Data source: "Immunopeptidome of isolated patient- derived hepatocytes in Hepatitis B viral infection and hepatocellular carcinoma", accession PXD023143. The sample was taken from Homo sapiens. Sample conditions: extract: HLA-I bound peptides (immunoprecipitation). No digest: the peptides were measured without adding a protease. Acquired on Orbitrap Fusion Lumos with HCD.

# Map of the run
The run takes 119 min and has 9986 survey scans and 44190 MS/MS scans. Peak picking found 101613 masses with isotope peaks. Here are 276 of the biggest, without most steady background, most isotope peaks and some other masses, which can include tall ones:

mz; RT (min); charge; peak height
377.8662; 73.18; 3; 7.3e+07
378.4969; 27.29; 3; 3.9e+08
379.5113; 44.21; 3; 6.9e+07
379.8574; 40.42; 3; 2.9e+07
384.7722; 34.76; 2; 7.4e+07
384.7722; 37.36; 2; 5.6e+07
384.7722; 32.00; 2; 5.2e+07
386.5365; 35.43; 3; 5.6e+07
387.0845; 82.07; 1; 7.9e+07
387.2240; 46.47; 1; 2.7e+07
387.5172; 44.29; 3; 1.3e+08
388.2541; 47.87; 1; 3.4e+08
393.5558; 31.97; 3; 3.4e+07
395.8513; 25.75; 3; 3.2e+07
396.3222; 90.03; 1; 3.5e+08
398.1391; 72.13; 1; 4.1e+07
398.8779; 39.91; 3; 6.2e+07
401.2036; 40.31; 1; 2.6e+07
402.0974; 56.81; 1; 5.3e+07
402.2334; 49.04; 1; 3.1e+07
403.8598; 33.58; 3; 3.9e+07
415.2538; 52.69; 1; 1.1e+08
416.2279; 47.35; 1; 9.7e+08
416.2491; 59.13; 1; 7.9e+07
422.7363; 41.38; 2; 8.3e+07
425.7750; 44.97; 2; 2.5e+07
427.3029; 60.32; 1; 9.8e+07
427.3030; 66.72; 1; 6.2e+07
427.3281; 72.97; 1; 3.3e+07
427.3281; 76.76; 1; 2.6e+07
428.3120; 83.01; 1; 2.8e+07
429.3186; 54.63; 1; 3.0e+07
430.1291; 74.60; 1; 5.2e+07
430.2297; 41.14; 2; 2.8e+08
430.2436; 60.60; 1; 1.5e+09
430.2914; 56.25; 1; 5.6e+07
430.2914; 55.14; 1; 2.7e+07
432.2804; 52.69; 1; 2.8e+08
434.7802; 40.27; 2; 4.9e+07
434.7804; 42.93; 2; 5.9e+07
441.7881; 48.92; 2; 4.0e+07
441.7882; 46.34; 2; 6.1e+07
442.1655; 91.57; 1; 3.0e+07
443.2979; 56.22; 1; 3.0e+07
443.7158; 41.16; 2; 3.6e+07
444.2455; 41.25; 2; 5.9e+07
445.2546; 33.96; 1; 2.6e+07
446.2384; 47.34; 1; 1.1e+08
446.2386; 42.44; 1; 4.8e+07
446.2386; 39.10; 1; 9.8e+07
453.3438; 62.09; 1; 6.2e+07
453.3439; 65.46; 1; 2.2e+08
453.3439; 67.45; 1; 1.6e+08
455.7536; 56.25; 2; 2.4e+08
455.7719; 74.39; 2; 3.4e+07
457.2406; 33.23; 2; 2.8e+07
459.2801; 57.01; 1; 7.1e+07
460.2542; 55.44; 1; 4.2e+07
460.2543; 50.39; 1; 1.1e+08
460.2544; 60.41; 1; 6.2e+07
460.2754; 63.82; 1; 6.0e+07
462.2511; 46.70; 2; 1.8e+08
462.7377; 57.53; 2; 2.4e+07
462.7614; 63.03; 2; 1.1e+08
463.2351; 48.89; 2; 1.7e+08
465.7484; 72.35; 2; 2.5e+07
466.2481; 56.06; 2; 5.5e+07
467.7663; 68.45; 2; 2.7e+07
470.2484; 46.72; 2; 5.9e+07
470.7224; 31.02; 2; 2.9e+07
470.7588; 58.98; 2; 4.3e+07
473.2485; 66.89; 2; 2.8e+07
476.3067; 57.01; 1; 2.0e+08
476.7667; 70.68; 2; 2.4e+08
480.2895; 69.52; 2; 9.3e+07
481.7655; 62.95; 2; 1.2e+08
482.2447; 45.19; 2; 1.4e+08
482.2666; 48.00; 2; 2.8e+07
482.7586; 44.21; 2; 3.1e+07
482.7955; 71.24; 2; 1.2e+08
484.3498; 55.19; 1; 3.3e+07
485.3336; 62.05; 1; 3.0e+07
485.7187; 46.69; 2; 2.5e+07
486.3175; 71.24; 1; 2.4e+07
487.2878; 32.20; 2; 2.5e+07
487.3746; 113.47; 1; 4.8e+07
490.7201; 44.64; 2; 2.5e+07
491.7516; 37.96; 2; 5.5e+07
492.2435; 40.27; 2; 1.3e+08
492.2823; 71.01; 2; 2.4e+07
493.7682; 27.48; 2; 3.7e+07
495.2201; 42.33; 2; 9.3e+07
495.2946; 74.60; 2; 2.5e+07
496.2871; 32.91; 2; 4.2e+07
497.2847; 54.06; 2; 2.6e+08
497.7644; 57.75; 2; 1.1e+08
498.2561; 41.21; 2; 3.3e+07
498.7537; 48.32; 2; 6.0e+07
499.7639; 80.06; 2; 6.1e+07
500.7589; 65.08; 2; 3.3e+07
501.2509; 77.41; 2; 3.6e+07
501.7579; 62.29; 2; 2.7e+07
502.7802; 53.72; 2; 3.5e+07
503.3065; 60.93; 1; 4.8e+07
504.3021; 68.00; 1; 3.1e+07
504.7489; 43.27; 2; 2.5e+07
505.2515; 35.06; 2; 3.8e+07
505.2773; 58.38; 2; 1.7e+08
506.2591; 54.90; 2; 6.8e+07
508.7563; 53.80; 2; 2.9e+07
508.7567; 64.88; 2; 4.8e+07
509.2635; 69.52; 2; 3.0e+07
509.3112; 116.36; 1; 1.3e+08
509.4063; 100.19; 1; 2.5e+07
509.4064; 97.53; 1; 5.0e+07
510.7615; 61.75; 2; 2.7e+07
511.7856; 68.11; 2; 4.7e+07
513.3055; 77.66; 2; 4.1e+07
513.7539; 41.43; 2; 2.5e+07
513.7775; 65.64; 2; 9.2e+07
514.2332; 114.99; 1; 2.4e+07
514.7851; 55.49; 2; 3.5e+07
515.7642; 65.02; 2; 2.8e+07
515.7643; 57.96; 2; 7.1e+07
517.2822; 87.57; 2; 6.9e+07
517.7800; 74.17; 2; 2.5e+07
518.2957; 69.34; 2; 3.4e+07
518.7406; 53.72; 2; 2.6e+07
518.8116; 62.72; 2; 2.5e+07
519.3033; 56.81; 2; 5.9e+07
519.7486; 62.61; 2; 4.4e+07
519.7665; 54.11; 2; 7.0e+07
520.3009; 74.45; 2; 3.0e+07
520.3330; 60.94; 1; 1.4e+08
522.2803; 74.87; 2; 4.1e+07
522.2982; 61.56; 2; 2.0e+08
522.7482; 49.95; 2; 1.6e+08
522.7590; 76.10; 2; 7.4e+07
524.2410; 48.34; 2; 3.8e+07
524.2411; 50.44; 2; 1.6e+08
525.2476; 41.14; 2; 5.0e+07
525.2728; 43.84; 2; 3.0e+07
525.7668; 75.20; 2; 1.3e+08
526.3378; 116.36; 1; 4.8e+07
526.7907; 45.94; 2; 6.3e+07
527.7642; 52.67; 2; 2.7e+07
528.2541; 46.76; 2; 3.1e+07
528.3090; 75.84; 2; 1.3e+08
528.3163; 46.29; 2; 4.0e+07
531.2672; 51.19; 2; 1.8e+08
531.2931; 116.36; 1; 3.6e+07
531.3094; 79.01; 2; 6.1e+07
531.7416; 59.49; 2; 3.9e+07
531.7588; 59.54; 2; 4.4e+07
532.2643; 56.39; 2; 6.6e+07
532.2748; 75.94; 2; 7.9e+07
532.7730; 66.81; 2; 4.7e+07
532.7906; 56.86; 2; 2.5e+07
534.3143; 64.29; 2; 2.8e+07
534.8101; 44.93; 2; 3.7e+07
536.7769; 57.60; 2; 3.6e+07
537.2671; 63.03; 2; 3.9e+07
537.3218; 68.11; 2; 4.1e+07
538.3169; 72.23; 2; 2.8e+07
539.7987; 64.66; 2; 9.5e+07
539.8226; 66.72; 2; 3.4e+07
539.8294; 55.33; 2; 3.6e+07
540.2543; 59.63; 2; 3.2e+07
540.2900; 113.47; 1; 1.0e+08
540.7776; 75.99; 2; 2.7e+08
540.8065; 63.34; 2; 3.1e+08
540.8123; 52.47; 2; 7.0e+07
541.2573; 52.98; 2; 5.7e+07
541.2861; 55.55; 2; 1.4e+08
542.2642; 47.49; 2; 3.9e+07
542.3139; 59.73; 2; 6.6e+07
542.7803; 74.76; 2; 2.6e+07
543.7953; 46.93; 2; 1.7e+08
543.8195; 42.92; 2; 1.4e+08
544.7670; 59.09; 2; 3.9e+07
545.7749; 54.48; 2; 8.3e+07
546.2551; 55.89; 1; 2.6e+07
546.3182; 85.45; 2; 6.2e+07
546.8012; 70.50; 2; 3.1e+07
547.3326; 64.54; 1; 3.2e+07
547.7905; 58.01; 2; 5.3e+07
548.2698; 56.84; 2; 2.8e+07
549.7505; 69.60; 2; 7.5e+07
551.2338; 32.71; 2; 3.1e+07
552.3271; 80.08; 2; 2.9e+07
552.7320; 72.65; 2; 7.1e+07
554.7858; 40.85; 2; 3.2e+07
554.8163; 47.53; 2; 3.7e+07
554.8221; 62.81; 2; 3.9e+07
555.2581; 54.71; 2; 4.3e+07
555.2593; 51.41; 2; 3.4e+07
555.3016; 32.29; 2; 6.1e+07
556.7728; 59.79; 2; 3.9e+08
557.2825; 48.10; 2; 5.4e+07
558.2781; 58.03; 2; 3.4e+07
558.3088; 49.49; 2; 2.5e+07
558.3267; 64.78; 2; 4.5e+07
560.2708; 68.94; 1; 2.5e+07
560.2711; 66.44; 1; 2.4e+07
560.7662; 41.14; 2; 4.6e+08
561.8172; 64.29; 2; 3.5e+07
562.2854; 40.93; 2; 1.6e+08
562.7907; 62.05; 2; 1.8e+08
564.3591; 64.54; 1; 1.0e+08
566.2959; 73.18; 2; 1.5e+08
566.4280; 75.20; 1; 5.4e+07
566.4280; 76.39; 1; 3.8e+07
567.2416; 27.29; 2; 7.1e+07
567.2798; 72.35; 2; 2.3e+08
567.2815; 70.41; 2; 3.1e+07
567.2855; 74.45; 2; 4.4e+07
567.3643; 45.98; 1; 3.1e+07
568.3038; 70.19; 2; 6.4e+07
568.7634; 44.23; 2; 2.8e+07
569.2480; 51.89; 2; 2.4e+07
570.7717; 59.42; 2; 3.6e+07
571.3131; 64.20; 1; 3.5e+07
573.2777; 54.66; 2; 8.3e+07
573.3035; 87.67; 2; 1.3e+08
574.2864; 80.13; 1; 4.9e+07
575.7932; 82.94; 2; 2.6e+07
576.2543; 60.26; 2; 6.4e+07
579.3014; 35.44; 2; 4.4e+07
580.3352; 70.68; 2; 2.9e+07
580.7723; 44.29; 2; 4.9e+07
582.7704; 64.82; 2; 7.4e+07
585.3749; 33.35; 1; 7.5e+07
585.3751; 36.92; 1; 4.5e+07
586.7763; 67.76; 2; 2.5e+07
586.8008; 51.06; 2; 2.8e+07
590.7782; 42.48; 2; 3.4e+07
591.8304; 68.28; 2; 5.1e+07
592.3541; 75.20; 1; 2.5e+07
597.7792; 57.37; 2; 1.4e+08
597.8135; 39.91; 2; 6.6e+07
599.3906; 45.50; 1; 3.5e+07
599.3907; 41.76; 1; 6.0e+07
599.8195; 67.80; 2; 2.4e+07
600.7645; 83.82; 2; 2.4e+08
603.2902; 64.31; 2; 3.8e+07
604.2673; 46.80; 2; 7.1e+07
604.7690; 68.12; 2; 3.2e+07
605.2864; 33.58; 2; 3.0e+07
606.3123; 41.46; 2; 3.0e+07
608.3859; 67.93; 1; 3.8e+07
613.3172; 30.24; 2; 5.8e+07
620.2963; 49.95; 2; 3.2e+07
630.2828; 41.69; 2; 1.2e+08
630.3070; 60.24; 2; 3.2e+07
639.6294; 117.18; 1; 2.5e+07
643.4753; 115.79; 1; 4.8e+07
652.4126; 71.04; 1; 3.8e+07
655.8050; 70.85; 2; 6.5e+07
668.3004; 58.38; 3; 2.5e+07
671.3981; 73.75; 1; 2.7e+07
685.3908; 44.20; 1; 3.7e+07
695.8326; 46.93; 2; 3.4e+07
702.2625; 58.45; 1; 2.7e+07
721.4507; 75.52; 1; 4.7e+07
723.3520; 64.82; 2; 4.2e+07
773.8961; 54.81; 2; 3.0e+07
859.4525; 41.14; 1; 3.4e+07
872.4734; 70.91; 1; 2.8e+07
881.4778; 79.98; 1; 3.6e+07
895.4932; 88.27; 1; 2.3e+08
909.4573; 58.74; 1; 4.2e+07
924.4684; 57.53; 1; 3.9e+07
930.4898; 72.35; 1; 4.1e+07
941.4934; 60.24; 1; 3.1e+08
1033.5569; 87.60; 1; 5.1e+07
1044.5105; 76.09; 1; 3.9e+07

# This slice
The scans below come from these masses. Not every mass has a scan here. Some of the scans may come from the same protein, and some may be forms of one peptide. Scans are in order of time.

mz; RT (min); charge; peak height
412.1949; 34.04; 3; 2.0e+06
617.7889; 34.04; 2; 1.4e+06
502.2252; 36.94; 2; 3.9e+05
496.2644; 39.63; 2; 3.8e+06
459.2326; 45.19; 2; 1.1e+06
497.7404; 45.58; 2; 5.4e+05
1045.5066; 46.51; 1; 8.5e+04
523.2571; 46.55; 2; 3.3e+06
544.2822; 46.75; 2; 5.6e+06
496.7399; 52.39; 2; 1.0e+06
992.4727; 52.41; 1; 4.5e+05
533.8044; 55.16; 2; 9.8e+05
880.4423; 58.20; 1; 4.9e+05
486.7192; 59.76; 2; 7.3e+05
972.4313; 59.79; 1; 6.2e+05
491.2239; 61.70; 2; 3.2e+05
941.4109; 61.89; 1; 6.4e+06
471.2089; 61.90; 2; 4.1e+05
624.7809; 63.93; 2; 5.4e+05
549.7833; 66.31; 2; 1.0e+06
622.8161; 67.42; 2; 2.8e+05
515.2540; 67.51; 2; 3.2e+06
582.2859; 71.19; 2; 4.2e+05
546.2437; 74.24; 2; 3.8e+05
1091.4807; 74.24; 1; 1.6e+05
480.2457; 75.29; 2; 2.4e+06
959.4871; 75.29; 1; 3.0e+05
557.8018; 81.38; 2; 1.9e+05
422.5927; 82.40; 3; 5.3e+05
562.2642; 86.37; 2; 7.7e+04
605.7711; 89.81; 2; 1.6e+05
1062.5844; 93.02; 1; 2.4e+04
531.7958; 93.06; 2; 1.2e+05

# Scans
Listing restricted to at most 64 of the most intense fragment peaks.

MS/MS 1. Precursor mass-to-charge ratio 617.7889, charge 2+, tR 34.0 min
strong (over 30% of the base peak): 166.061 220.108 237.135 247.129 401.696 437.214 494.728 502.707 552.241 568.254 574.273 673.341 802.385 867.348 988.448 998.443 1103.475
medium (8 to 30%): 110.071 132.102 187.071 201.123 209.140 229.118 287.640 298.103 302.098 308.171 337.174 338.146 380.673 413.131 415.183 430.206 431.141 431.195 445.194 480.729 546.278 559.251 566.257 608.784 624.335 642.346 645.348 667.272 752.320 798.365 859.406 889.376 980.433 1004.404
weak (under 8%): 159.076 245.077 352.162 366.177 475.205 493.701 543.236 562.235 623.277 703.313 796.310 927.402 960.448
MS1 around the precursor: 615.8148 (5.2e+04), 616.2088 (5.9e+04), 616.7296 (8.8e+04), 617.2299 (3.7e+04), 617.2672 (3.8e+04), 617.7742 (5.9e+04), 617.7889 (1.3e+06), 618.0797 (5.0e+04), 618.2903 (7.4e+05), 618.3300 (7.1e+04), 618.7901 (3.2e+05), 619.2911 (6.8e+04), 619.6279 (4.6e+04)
Call: VHAEHVEGEDL, very high
Assignments: 132.102 (y1), 247.129 (y2), 562.235 (y5), 798.365 (y7), 927.402 (y8), 998.443 (y9), 568.254 (y10^2), 237.135 (b2), 308.171 (b3), 437.214 (b4), 574.273 (b5), 287.640 (b5^2), 673.341 (b6), 337.174 (b6^2), 802.385 (b7), 401.696 (b7^2), 859.406 (b8), 430.206 (b8^2), 988.448 (b9), 494.728 (b9^2), 1103.475 (b10), 552.241 (b10^2), 229.118 (y2-18), 415.183 (y4-18), 980.433 (y9-18), 559.251 (y10-18^2), 543.236 (b10-18^2), 209.140 (a2), 546.278 (a5), 645.348 (a6), 960.448 (a9), 608.784 (p-18^2), 159.076 (internal-EG-28), 187.071 (internal-EG), 245.077 (internal-ED), 302.098 (internal-GED), 338.146 (internal-HAE), 366.177 (internal-EHV), 431.141 (internal-EGED), 475.205 (internal-HAEH), 110.071 (H immonium)

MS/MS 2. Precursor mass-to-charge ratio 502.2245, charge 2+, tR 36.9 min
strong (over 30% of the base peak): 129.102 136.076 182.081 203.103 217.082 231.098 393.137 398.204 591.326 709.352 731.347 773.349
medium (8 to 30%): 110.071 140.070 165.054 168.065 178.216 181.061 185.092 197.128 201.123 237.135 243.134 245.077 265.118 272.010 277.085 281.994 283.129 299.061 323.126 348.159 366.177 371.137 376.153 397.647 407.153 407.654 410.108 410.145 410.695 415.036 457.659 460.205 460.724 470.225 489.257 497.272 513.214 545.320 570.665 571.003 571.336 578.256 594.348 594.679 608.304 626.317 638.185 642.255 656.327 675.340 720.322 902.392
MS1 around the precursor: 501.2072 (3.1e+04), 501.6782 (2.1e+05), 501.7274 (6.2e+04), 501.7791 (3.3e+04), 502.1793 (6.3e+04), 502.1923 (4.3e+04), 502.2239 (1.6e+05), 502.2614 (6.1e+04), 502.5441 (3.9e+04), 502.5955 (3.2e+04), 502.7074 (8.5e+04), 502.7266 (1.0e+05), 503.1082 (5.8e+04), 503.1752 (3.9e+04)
Call: TEM[Oxidation]EVHEL, high
Assignments: 398.204 (y3), 497.272 (y4), 626.317 (y5), 773.349 (y6), 902.392 (y7), 231.098 (b2), 243.134 (y2-18), 608.304 (y5-18), 709.352 (y6-64), 203.103 (a2), 470.225 (p-64^2), 366.177 (internal-EVH), 376.153 (internal-M[Oxidation]EV), 513.214 (internal-M[Oxidation]EVH), 110.071 (H immonium)

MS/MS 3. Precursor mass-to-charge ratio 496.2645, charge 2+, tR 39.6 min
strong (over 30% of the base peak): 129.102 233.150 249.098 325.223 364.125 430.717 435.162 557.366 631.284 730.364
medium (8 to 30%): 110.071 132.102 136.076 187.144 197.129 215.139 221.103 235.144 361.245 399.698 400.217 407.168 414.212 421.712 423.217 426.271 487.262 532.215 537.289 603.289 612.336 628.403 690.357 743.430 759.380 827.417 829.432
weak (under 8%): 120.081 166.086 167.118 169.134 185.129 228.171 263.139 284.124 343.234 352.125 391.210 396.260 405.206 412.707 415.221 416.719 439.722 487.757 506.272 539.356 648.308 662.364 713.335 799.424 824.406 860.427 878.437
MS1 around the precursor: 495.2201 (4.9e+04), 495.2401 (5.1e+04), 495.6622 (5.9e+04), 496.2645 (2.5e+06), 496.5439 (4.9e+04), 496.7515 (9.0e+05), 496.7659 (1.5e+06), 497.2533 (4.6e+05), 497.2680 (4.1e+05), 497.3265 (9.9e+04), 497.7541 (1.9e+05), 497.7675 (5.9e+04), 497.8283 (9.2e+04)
Call: [Gln->pyro-Glu]-QHDAPVKTI, very high
Assignments: 132.102 (y1), 233.150 (y2), 361.245 (y3), 557.366 (y5), 628.403 (y6), 743.430 (y7), 249.098 (b2), 364.125 (b3), 435.162 (b4), 532.215 (b5), 631.284 (b6), 759.380 (b7), 860.427 (b8), 430.717 (b8^2), 215.139 (y2-18), 343.234 (y3-18), 539.356 (y5-18), 421.712 (b8-18^2), 221.103 (a2), 407.168 (a4), 603.289 (a6), 487.262 (p-18^2), 169.134 (internal-PV-28), 197.129 (internal-PV), 228.171 (internal-VK), 284.124 (internal-DAP), 325.223 (internal-PVK), 396.260 (internal-APVK), 426.271 (internal-PVKT), 110.071 (H immonium)

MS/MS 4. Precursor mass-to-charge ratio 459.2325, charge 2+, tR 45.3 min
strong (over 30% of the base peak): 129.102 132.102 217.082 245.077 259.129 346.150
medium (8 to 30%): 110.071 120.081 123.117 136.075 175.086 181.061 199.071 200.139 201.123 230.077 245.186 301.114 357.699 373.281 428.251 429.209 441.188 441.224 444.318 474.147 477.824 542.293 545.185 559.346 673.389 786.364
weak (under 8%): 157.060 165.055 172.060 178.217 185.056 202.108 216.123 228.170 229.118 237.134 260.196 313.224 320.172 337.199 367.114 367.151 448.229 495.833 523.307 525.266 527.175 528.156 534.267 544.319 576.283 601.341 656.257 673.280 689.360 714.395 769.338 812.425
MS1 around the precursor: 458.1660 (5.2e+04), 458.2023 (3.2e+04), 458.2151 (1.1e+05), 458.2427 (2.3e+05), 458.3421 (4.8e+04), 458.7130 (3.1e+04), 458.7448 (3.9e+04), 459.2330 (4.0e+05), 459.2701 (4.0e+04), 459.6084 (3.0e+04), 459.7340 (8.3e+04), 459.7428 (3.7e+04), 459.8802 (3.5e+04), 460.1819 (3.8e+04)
Call: DENDAKIL, very high
Assignments: 132.102 (y1), 245.186 (y2), 373.281 (y3), 444.318 (y4), 559.346 (y5), 673.389 (y6), 337.199 (y6^2), 245.077 (b2), 474.147 (b4), 545.185 (b5), 673.280 (b6), 786.364 (b7), 527.175 (b5-18), 528.156 (b5-17), 656.257 (b6-17), 769.338 (b7-17), 217.082 (a2), 301.114 (internal-NDA), 313.224 (internal-AKI), 428.251 (internal-DAKI), 429.209 (internal-NDAK)

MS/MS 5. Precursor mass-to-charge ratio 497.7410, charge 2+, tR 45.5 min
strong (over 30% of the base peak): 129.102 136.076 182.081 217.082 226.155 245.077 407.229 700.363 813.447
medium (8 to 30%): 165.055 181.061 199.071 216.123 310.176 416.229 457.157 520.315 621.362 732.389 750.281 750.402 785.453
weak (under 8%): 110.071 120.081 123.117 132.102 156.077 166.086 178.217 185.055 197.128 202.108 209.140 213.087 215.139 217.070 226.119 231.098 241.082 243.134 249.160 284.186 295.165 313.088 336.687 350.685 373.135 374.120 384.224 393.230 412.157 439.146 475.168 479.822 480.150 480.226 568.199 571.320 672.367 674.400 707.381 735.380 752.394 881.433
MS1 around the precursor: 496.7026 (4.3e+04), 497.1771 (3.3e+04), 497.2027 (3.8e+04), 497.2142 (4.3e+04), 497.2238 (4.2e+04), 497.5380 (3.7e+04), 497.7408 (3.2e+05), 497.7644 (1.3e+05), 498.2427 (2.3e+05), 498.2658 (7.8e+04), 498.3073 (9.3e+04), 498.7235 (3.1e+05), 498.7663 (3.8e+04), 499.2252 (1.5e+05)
Call: DEETIPKY, very high
Assignments: 182.081 (y1), 310.176 (y2), 407.229 (y3), 520.315 (y4), 621.362 (y5), 750.402 (y6), 245.077 (b2), 374.120 (b3), 475.168 (b4), 732.389 (y6-18), 457.157 (b4-18), 217.082 (a2), 197.128 (internal-TI-18), 213.087 (internal-ET-18), 215.139 (internal-TI), 226.155 (internal-PK), 231.098 (internal-ET), 136.076 (Y immonium)

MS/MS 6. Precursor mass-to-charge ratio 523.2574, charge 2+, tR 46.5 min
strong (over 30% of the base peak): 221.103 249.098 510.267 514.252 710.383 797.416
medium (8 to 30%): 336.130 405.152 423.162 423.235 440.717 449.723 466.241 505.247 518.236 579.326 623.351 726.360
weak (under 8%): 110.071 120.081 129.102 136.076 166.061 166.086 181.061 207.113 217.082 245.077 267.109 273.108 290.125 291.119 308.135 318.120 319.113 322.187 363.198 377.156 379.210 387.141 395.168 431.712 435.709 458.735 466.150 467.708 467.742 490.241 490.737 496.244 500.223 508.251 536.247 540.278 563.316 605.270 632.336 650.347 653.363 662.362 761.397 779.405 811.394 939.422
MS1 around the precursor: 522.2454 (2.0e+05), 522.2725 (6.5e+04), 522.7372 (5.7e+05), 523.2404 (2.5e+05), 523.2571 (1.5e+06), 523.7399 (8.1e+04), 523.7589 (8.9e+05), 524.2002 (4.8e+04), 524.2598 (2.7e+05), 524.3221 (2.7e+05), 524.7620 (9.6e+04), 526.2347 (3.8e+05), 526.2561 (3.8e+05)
Call: [Gln->pyro-Glu]-QHSSLSTRF, very high
Assignments: 166.086 (y1), 322.187 (y2), 423.235 (y3), 510.267 (y4), 623.351 (y5), 710.383 (y6), 797.416 (y7), 467.742 (y8^2), 249.098 (b2), 336.130 (b3), 423.162 (b4), 536.247 (b5), 440.717 (b8^2), 779.405 (y7-18), 458.735 (y8-18^2), 318.120 (b3-18), 405.152 (b4-18), 518.236 (b5-18), 605.270 (b6-18), 431.712 (b8-18^2), 221.103 (a2), 308.135 (a3), 395.168 (a4), 508.251 (a5), 514.252 (p-18^2), 110.071 (H immonium), 120.081 (F immonium)

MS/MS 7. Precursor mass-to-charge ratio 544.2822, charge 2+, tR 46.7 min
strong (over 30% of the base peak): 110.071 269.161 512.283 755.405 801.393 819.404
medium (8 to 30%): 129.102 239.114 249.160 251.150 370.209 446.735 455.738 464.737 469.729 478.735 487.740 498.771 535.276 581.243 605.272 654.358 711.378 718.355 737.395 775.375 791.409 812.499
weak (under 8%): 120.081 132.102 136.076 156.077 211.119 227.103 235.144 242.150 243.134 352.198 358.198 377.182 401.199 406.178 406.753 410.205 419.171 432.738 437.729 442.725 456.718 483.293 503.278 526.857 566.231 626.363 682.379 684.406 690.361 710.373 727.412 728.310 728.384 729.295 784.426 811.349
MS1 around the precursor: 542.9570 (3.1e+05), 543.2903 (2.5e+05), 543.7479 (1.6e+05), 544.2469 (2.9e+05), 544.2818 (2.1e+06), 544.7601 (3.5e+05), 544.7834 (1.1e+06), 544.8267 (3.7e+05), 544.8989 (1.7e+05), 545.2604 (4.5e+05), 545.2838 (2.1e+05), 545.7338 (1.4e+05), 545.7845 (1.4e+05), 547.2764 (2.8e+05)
Call: M[Oxidation]RDSVLTHL, very high
Assignments: 132.102 (y1), 269.161 (y2), 370.209 (y3), 483.293 (y4), 242.150 (y4^2), 784.426 (y7), 419.171 (b3), 605.272 (b5), 718.355 (b6), 819.404 (b7), 410.205 (b7^2), 478.735 (b8^2), 251.150 (y2-18), 352.198 (y3-18), 654.358 (b6-64), 755.405 (b7-64), 801.393 (b7-18), 401.199 (b7-18^2), 469.729 (b8-18^2), 690.361 (a6), 791.409 (a7), 512.283 (p-64^2), 535.276 (p-18^2), 211.119 (internal-TH-28), 239.114 (internal-TH), 110.071 (H immonium)

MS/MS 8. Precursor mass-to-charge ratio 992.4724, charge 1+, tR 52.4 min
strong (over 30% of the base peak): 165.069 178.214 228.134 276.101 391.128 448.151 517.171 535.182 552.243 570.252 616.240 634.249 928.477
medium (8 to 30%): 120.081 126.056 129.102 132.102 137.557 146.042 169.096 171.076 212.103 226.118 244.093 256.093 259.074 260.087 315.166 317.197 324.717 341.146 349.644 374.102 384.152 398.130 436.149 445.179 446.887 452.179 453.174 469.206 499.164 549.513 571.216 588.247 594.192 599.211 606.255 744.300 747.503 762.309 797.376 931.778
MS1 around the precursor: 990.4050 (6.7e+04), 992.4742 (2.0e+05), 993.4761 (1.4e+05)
Call: M[Oxidation]QDGSVQVI, very high
Assignments: 132.102 (y1), 276.101 (b2), 391.128 (b3), 448.151 (b4), 535.182 (b5), 634.249 (b6), 762.309 (b7), 212.103 (b2-64), 384.152 (b4-64), 517.171 (b5-18), 570.252 (b6-64), 616.240 (b6-18), 744.300 (b7-18), 797.376 (b8-64), 606.255 (a6), 928.477 (p-64), 260.087 (internal-DGS), 315.166 (internal-SVQ)

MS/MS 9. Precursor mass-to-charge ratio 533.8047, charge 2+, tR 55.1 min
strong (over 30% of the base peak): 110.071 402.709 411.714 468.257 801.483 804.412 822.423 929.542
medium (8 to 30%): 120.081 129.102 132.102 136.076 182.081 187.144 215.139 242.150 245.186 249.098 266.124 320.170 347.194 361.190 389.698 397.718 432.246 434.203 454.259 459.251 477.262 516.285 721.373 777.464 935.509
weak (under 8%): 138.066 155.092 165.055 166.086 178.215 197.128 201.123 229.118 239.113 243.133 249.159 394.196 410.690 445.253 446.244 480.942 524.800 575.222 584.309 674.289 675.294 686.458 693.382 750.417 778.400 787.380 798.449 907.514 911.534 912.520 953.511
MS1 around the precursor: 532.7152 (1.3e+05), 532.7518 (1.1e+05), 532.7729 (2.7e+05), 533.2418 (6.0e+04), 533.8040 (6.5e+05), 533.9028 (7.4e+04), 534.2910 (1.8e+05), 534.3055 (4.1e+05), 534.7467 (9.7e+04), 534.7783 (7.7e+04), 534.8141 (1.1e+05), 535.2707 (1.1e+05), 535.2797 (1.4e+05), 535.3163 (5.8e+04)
Call: HQDRALTLL, very high
Assignments: 132.102 (y1), 245.186 (y2), 686.458 (y6), 801.483 (y7), 929.542 (y8), 266.124 (b2), 721.373 (b6), 361.190 (b6^2), 822.423 (b7), 411.714 (b7^2), 935.509 (b8), 468.257 (b8^2), 911.534 (y8-18), 912.520 (y8-17), 249.098 (b2-17), 804.412 (b7-18), 402.709 (b7-18^2), 459.251 (b8-18^2), 693.382 (a6), 907.514 (a8), 524.800 (p-18^2), 187.144 (internal-LT-28), 197.128 (internal-LT-18), 215.139 (internal-LT), 110.071 (H immonium)

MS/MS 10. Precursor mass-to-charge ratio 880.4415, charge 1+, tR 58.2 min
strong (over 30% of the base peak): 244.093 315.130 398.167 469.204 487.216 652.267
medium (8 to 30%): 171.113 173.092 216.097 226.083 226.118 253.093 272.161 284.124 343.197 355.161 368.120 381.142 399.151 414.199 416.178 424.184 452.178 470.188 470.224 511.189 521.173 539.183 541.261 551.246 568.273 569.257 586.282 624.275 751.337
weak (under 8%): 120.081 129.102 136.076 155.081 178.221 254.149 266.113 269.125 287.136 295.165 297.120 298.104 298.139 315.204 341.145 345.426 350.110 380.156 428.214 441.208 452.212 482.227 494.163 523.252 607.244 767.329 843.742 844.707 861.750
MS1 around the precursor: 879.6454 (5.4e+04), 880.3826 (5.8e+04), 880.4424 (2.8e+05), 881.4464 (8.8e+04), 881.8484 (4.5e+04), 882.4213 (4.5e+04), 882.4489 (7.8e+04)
Call: NEATAVLY, very high
Assignments: 295.165 (y2), 244.093 (b2), 315.130 (b3), 416.178 (b4), 487.216 (b5), 586.282 (b6), 398.167 (b4-18), 399.151 (b4-17), 469.204 (b5-18), 470.188 (b5-17), 568.273 (b6-18), 569.257 (b6-17), 216.097 (a2), 287.136 (a3), 155.081 (internal-AT-18), 171.113 (internal-AV), 173.092 (internal-AT), 254.149 (internal-TAV-18), 272.161 (internal-TAV), 343.197 (internal-ATAV), 136.076 (Y immonium)

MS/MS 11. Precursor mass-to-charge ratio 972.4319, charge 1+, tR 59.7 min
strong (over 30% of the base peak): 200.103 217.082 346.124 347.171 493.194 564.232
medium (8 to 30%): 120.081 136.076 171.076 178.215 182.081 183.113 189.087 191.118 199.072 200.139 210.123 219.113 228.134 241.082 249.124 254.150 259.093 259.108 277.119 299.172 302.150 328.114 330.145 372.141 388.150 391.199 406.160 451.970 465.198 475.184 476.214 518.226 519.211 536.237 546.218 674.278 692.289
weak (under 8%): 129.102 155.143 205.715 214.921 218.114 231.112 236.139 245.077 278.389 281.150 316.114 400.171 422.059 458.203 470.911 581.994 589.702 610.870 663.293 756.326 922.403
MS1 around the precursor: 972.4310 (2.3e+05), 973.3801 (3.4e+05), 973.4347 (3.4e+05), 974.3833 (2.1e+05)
Call: SEEFAQVY, very high
Assignments: 182.081 (y1), 281.150 (y2), 217.082 (b2), 346.124 (b3), 493.194 (b4), 564.232 (b5), 692.289 (b6), 391.199 (y3-18), 475.184 (b4-18), 546.218 (b5-18), 674.278 (b6-18), 189.087 (a2), 465.198 (a4), 536.237 (a5), 191.118 (internal-FA-28), 200.103 (internal-AQ), 200.139 (internal-QV-28), 219.113 (internal-FA), 228.134 (internal-QV), 241.082 (internal-EE-18), 249.124 (internal-EF-28), 259.093 (internal-EE), 259.108 (internal-EF-18), 277.119 (internal-EF), 299.172 (internal-AQV), 347.171 (internal-FAQ), 388.150 (internal-EEF-18), 406.160 (internal-EEF), 476.214 (internal-EFAQ), 120.081 (F immonium), 136.076 (Y immonium)

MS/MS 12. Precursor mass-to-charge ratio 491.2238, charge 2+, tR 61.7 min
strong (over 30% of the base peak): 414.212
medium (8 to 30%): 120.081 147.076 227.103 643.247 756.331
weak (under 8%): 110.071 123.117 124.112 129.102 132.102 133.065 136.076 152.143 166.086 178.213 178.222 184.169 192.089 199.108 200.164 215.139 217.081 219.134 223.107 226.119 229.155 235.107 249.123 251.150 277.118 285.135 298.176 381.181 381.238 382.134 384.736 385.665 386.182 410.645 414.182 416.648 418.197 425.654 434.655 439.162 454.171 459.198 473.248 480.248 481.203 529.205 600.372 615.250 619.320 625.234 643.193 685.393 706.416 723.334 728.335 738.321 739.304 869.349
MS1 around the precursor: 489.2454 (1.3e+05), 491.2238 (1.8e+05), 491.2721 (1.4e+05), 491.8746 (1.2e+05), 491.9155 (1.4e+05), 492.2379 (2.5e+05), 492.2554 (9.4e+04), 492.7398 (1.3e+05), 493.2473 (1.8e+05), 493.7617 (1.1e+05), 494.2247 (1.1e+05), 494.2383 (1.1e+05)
Call: unknown

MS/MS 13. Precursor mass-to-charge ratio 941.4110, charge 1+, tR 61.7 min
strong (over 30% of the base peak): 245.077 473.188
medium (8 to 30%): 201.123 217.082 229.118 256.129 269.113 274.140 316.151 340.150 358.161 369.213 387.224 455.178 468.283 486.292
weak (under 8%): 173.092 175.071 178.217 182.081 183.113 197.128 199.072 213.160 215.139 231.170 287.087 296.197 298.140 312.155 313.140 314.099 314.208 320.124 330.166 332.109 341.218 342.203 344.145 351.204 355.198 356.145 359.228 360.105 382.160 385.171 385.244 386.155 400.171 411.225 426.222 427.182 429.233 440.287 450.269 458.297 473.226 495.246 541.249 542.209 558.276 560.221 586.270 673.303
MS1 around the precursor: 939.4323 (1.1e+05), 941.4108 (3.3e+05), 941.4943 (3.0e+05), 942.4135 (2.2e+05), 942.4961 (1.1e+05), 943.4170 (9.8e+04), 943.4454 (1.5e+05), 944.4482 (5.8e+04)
Call: DEIDISSY, very high
Assignments: 182.081 (y1), 269.113 (y2), 356.145 (y3), 245.077 (b2), 358.161 (b3), 473.188 (b4), 586.270 (b5), 673.303 (b6), 455.178 (b4-18), 217.082 (a2), 330.166 (a3), 558.276 (a5), 175.071 (internal-SS), 183.113 (internal-IS-18), 201.123 (internal-IS), 229.118 (internal-ID), 298.140 (internal-DIS-18), 316.151 (internal-DIS), 342.203 (internal-IDI), 429.233 (internal-IDIS)

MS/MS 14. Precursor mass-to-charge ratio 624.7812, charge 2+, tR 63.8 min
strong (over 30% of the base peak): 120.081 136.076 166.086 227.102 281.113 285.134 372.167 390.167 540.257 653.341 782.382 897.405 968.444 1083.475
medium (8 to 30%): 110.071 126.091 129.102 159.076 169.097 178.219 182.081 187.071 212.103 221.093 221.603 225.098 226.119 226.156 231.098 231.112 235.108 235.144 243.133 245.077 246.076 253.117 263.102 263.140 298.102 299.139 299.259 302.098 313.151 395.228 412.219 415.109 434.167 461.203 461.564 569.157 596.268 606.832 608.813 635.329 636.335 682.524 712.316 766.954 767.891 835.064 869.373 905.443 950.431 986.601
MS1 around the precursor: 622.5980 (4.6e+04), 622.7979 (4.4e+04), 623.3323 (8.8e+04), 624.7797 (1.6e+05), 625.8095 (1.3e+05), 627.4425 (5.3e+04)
Call: FHSPALEDADF, very high
Assignments: 166.086 (y1), 281.113 (y2), 285.134 (b2), 372.167 (b3), 540.257 (b5), 653.341 (b6), 782.382 (b7), 897.405 (b8), 968.444 (b9), 1083.475 (b10), 263.102 (y2-18), 635.329 (b6-18), 950.431 (b9-18), 159.076 (internal-DA-28), 169.097 (internal-PA), 187.071 (internal-DA), 225.098 (internal-HS), 243.133 (internal-LE), 245.077 (internal-ED), 302.098 (internal-DAD), 110.071 (H immonium), 120.081 (F immonium)

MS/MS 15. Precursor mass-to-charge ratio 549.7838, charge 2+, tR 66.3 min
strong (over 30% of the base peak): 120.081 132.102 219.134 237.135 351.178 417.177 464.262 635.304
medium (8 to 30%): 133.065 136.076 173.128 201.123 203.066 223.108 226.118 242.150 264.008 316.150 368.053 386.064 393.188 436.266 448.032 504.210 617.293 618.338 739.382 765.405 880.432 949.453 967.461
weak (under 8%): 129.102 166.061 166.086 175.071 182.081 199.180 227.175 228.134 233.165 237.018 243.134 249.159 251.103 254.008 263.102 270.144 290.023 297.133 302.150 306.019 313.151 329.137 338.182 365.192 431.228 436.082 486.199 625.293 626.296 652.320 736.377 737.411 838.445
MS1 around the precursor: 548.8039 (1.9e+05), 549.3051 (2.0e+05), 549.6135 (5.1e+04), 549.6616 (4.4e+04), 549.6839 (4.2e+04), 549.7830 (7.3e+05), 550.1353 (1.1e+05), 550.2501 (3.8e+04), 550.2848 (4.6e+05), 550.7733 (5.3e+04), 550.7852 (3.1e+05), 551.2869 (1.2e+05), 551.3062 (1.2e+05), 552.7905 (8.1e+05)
Call: VHNIPGFDSI, very high
Assignments: 132.102 (y1), 219.134 (y2), 635.304 (y6), 237.135 (b2), 351.178 (b3), 464.262 (b4), 618.338 (b6), 765.405 (b7), 880.432 (b8), 967.461 (b9), 201.123 (y2-18), 316.150 (y3-18), 617.293 (y6-18), 949.453 (b9-18), 436.266 (a4), 737.411 (a7), 175.071 (internal-DS-28), 203.066 (internal-DS), 228.134 (internal-NI), 263.102 (internal-FD), 302.150 (internal-PGF), 365.192 (internal-HNI), 417.177 (internal-PGFD), 504.210 (internal-PGFDS), 120.081 (F immonium)

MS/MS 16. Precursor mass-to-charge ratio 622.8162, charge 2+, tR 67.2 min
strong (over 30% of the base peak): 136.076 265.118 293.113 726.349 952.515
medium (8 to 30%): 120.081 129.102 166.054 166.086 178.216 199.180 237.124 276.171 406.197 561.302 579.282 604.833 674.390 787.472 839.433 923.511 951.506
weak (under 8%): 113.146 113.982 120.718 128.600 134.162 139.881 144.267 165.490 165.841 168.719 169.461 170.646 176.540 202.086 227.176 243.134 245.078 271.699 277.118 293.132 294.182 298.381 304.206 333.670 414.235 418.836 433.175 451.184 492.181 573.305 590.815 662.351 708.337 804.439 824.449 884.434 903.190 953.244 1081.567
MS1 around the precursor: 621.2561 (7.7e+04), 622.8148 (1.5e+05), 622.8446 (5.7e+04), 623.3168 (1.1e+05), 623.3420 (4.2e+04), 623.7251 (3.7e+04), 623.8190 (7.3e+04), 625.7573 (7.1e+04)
Call: YELLFKEGVM[Oxidation], very high
Assignments: 166.054 (y1), 265.118 (y2), 451.184 (y4), 579.282 (y5), 726.349 (y6), 839.433 (y7), 952.515 (y8), 1081.567 (y9), 293.113 (b2), 406.197 (b3), 433.175 (y4-18), 662.351 (y6-64), 708.337 (y6-18), 590.815 (p-64^2), 199.180 (internal-LL-28), 227.176 (internal-LL), 243.134 (internal-EL), 276.171 (internal-FK), 414.235 (internal-KEGV), 120.081 (F immonium), 136.076 (Y immonium)

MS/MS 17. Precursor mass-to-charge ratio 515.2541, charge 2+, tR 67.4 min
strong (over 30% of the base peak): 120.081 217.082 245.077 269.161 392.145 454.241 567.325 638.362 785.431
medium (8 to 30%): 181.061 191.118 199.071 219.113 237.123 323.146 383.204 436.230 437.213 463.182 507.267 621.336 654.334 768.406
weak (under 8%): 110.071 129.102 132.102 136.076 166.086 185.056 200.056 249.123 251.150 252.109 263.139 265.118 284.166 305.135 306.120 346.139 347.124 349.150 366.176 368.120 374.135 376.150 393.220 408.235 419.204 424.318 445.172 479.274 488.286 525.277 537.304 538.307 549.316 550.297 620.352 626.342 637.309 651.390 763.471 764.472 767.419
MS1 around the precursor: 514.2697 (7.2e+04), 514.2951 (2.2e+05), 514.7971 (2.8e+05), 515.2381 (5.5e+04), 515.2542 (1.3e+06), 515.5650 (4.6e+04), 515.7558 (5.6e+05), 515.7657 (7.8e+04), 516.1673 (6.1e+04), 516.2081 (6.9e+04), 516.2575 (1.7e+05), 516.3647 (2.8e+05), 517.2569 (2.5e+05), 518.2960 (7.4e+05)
Call: DEFALANHL, very high
Assignments: 132.102 (y1), 269.161 (y2), 383.204 (y3), 454.241 (y4), 567.325 (y5), 284.166 (y5^2), 638.362 (y6), 785.431 (y7), 393.220 (y7^2), 245.077 (b2), 392.145 (b3), 463.182 (b4), 251.150 (y2-18), 366.176 (y3-17), 436.230 (y4-18), 437.213 (y4-17), 219.113 (y4-17^2), 550.297 (y5-17), 621.336 (y6-17), 768.406 (y7-17), 374.135 (b3-18), 445.172 (b4-18), 217.082 (a2), 252.109 (internal-NH), 323.146 (internal-ANH), 110.071 (H immonium), 120.081 (F immonium)

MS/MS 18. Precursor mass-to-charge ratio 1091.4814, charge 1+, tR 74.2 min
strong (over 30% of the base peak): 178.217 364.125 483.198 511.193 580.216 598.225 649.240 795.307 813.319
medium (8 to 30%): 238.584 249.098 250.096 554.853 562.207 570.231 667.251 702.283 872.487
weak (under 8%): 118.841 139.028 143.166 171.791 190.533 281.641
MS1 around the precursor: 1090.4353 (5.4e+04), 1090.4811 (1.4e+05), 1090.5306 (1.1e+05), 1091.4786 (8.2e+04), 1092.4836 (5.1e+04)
Call: [Gln->pyro-Glu]-QHDFSSQIF, very high
Assignments: 249.098 (b2), 364.125 (b3), 511.193 (b4), 598.225 (b5), 813.319 (b7), 580.216 (b5-18), 667.251 (b6-18), 795.307 (b7-18), 483.198 (a4), 570.231 (a5)

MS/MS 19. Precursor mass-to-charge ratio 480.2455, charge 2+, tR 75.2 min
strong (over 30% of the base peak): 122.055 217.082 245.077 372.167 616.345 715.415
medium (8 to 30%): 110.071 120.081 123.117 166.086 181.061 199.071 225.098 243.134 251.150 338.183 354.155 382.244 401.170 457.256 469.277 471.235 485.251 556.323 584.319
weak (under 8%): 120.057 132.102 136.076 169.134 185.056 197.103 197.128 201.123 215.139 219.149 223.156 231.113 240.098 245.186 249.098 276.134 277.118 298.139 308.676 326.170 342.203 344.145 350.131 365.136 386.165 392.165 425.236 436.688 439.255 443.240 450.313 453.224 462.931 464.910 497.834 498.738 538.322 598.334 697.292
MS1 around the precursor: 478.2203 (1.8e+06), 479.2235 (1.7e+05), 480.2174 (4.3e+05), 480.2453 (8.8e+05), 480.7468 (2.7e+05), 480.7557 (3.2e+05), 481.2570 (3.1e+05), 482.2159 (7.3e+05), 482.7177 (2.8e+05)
Call: DEVFSHIL, very high
Assignments: 132.102 (y1), 245.186 (y2), 382.244 (y3), 469.277 (y4), 616.345 (y5), 308.676 (y5^2), 715.415 (y6), 245.077 (b2), 344.145 (b3), 598.334 (y5-18), 697.292 (b6-18), 217.082 (a2), 471.235 (p-18^2), 197.103 (internal-SH-28), 223.156 (internal-HI-28), 225.098 (internal-SH), 251.150 (internal-HI), 338.183 (internal-SHI), 354.155 (internal-FSH-18), 372.167 (internal-FSH), 485.251 (internal-FSHI), 110.071 (H immonium), 120.081 (F immonium)

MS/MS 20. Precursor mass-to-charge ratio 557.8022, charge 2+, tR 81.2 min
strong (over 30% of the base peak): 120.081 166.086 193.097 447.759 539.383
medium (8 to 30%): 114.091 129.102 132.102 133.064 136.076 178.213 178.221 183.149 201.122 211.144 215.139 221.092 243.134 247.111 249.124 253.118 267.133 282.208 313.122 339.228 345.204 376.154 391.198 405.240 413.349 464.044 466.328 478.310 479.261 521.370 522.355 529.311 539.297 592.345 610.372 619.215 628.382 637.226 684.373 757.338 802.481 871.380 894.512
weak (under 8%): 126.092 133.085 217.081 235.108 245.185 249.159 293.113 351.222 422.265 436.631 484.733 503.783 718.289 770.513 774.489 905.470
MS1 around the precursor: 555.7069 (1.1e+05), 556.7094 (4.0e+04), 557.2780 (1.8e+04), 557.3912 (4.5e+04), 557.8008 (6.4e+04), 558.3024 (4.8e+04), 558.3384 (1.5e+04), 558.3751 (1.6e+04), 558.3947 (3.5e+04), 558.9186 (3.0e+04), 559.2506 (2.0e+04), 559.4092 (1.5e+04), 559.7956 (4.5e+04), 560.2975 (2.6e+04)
Call: LEHVLPLM[Oxidation]F, very high
Assignments: 166.086 (y1), 313.122 (y2), 243.134 (b2), 479.261 (b4), 592.345 (b5), 345.204 (b6^2), 802.481 (b7), 249.124 (y2-64), 215.139 (a2), 774.489 (a7), 120.081 (F immonium)

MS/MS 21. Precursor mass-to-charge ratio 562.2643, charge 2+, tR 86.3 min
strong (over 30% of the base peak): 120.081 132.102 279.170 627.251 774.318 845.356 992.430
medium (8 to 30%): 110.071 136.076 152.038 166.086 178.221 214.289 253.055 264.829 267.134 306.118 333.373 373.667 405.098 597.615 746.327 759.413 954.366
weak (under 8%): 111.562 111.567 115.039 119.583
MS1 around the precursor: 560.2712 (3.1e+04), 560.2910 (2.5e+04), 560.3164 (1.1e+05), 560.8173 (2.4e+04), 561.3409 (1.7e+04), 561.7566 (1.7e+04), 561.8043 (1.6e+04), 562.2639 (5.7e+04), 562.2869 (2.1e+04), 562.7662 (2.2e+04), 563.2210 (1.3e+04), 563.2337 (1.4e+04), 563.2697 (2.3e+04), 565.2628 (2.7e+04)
Call: [Gln->pyro-Glu]-QYSQHFAFI, very high
Assignments: 132.102 (y1), 279.170 (y2), 627.251 (b5), 774.318 (b6), 845.356 (b7), 992.430 (b8), 746.327 (a6), 110.071 (H immonium), 120.081 (F immonium), 136.076 (Y immonium)

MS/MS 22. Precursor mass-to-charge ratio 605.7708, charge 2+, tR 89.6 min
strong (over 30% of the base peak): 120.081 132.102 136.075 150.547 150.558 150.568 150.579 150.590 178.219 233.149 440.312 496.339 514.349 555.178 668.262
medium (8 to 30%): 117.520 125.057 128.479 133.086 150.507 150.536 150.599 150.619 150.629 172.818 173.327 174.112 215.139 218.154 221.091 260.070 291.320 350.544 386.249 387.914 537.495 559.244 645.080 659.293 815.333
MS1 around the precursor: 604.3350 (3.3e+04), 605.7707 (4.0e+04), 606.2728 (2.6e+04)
Call: M[Oxidation]YDEIFYTL, very high
Assignments: 132.102 (y1), 233.149 (y2), 555.178 (b4), 668.262 (b5), 815.333 (b6), 215.139 (y2-18), 120.081 (F immonium), 136.075 (Y immonium)

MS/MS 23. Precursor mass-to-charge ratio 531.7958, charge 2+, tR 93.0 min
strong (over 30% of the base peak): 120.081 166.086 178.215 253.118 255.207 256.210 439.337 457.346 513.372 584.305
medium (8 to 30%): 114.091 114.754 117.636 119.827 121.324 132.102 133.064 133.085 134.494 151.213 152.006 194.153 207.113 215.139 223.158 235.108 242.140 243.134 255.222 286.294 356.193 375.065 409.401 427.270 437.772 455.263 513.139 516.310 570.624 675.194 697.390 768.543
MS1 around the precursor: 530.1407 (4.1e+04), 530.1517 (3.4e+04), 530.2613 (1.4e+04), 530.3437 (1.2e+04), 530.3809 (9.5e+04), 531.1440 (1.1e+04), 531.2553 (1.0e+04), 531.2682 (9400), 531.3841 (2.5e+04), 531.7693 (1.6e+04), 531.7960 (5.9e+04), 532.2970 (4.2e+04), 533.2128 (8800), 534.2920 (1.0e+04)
Call: LEVQNILSF, high
Assignments: 166.086 (y1), 253.118 (y2), 243.134 (b2), 584.305 (b5), 697.390 (b6), 235.108 (y2-18), 215.139 (a2), 356.193 (internal-QNI), 455.263 (internal-VQNI), 120.081 (F immonium)

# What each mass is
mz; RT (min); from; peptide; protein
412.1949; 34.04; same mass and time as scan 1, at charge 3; VHAEHVEGEDL; ASPH
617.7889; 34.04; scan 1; VHAEHVEGEDL; ASPH
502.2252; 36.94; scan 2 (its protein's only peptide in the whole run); TEM[Oxidation]EVHEL; PHACTR1 (rests on one peptide)
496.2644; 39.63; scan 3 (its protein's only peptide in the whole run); [Gln->pyro-Glu]-QHDAPVKTI; RAE1 (rests on one peptide)
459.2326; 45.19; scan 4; DENDAKIL; DDX39B (or a close relative)
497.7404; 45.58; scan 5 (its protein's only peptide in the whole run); DEETIPKY; TCP10L (rests on one peptide)
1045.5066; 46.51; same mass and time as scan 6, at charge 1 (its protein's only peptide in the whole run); [Gln->pyro-Glu]-QHSSLSTRF; TXNDC15 (rests on one peptide)
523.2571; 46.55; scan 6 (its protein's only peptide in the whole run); [Gln->pyro-Glu]-QHSSLSTRF; TXNDC15 (rests on one peptide)
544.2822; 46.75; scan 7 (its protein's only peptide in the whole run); M[Oxidation]RDSVLTHL; ABCG1 (rests on one peptide)
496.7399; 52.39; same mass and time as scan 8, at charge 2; M[Oxidation]QDGSVQVI; DNAAF2
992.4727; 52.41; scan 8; M[Oxidation]QDGSVQVI; DNAAF2
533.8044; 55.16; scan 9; HQDRALTLL; CIITA
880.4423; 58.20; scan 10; NEATAVLY; ZZEF1
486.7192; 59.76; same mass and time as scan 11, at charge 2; SEEFAQVY; ZZEF1
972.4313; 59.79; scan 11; SEEFAQVY; ZZEF1
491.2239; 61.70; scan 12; unknown; -
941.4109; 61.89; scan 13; DEIDISSY; DDX39B
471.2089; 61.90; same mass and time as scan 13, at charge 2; DEIDISSY; DDX39B
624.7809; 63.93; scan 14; FHSPALEDADF; EHD3 (or a close relative)
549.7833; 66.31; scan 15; VHNIPGFDSI; DNAAF2
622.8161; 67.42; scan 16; YELLFKEGVM[Oxidation]; RPS10
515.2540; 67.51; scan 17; DEFALANHL; EHD3
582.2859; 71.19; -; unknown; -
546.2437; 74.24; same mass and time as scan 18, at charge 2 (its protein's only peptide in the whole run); [Gln->pyro-Glu]-QHDFSSQIF; TLE2 (rests on one peptide)
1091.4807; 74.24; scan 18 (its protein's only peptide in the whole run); [Gln->pyro-Glu]-QHDFSSQIF; TLE2 (rests on one peptide)
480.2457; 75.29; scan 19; DEVFSHIL; CIITA
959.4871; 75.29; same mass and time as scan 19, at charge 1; DEVFSHIL; CIITA
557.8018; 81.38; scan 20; LEHVLPLM[Oxidation]F; ZZEF1
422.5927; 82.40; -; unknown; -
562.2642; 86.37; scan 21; [Gln->pyro-Glu]-QYSQHFAFI; ZZEF1
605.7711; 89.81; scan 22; M[Oxidation]YDEIFYTL; EHD3
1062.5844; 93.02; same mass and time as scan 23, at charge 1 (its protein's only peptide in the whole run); LEVQNILSF; FERMT2 (rests on one peptide)
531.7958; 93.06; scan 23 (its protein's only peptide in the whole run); LEVQNILSF; FERMT2 (rests on one peptide)

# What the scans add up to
- Scans 4 and 13: 2 peptides of Spliceosome RNA helicase DDX39B (DDX39B, Q13838). These scans cover residues 393-400 and 416-423 of its 428 residues. 1 of the peptides could also come from a close relative.
- Scans 8 and 15: 2 peptides of Protein kintoun (DNAAF2, Q9NVR5). These scans cover residues 795-804 and 809-817 of its 837 residues.
- Scans 9 and 19: 2 peptides of MHC class II transactivator (CIITA, P33076). These scans cover residues 481-488 and 590-598 of its 1130 residues.
- Scans 10, 11, 20 and 21: 4 peptides of Zinc finger ZZ-type and EF-hand domain-containing protein 1 (ZZEF1, O43149). These scans cover residues 1368-1375, 2111-2119, 2321-2329 and 2611-2618 of its 2961 residues.
- Scans 14, 17 and 22: 3 peptides of EH domain-containing protein 3 (EHD3, Q9NZN3). These scans cover residues 45-55, 447-455 and 499-507 of its 535 residues. 1 of the peptides could also come from a close relative.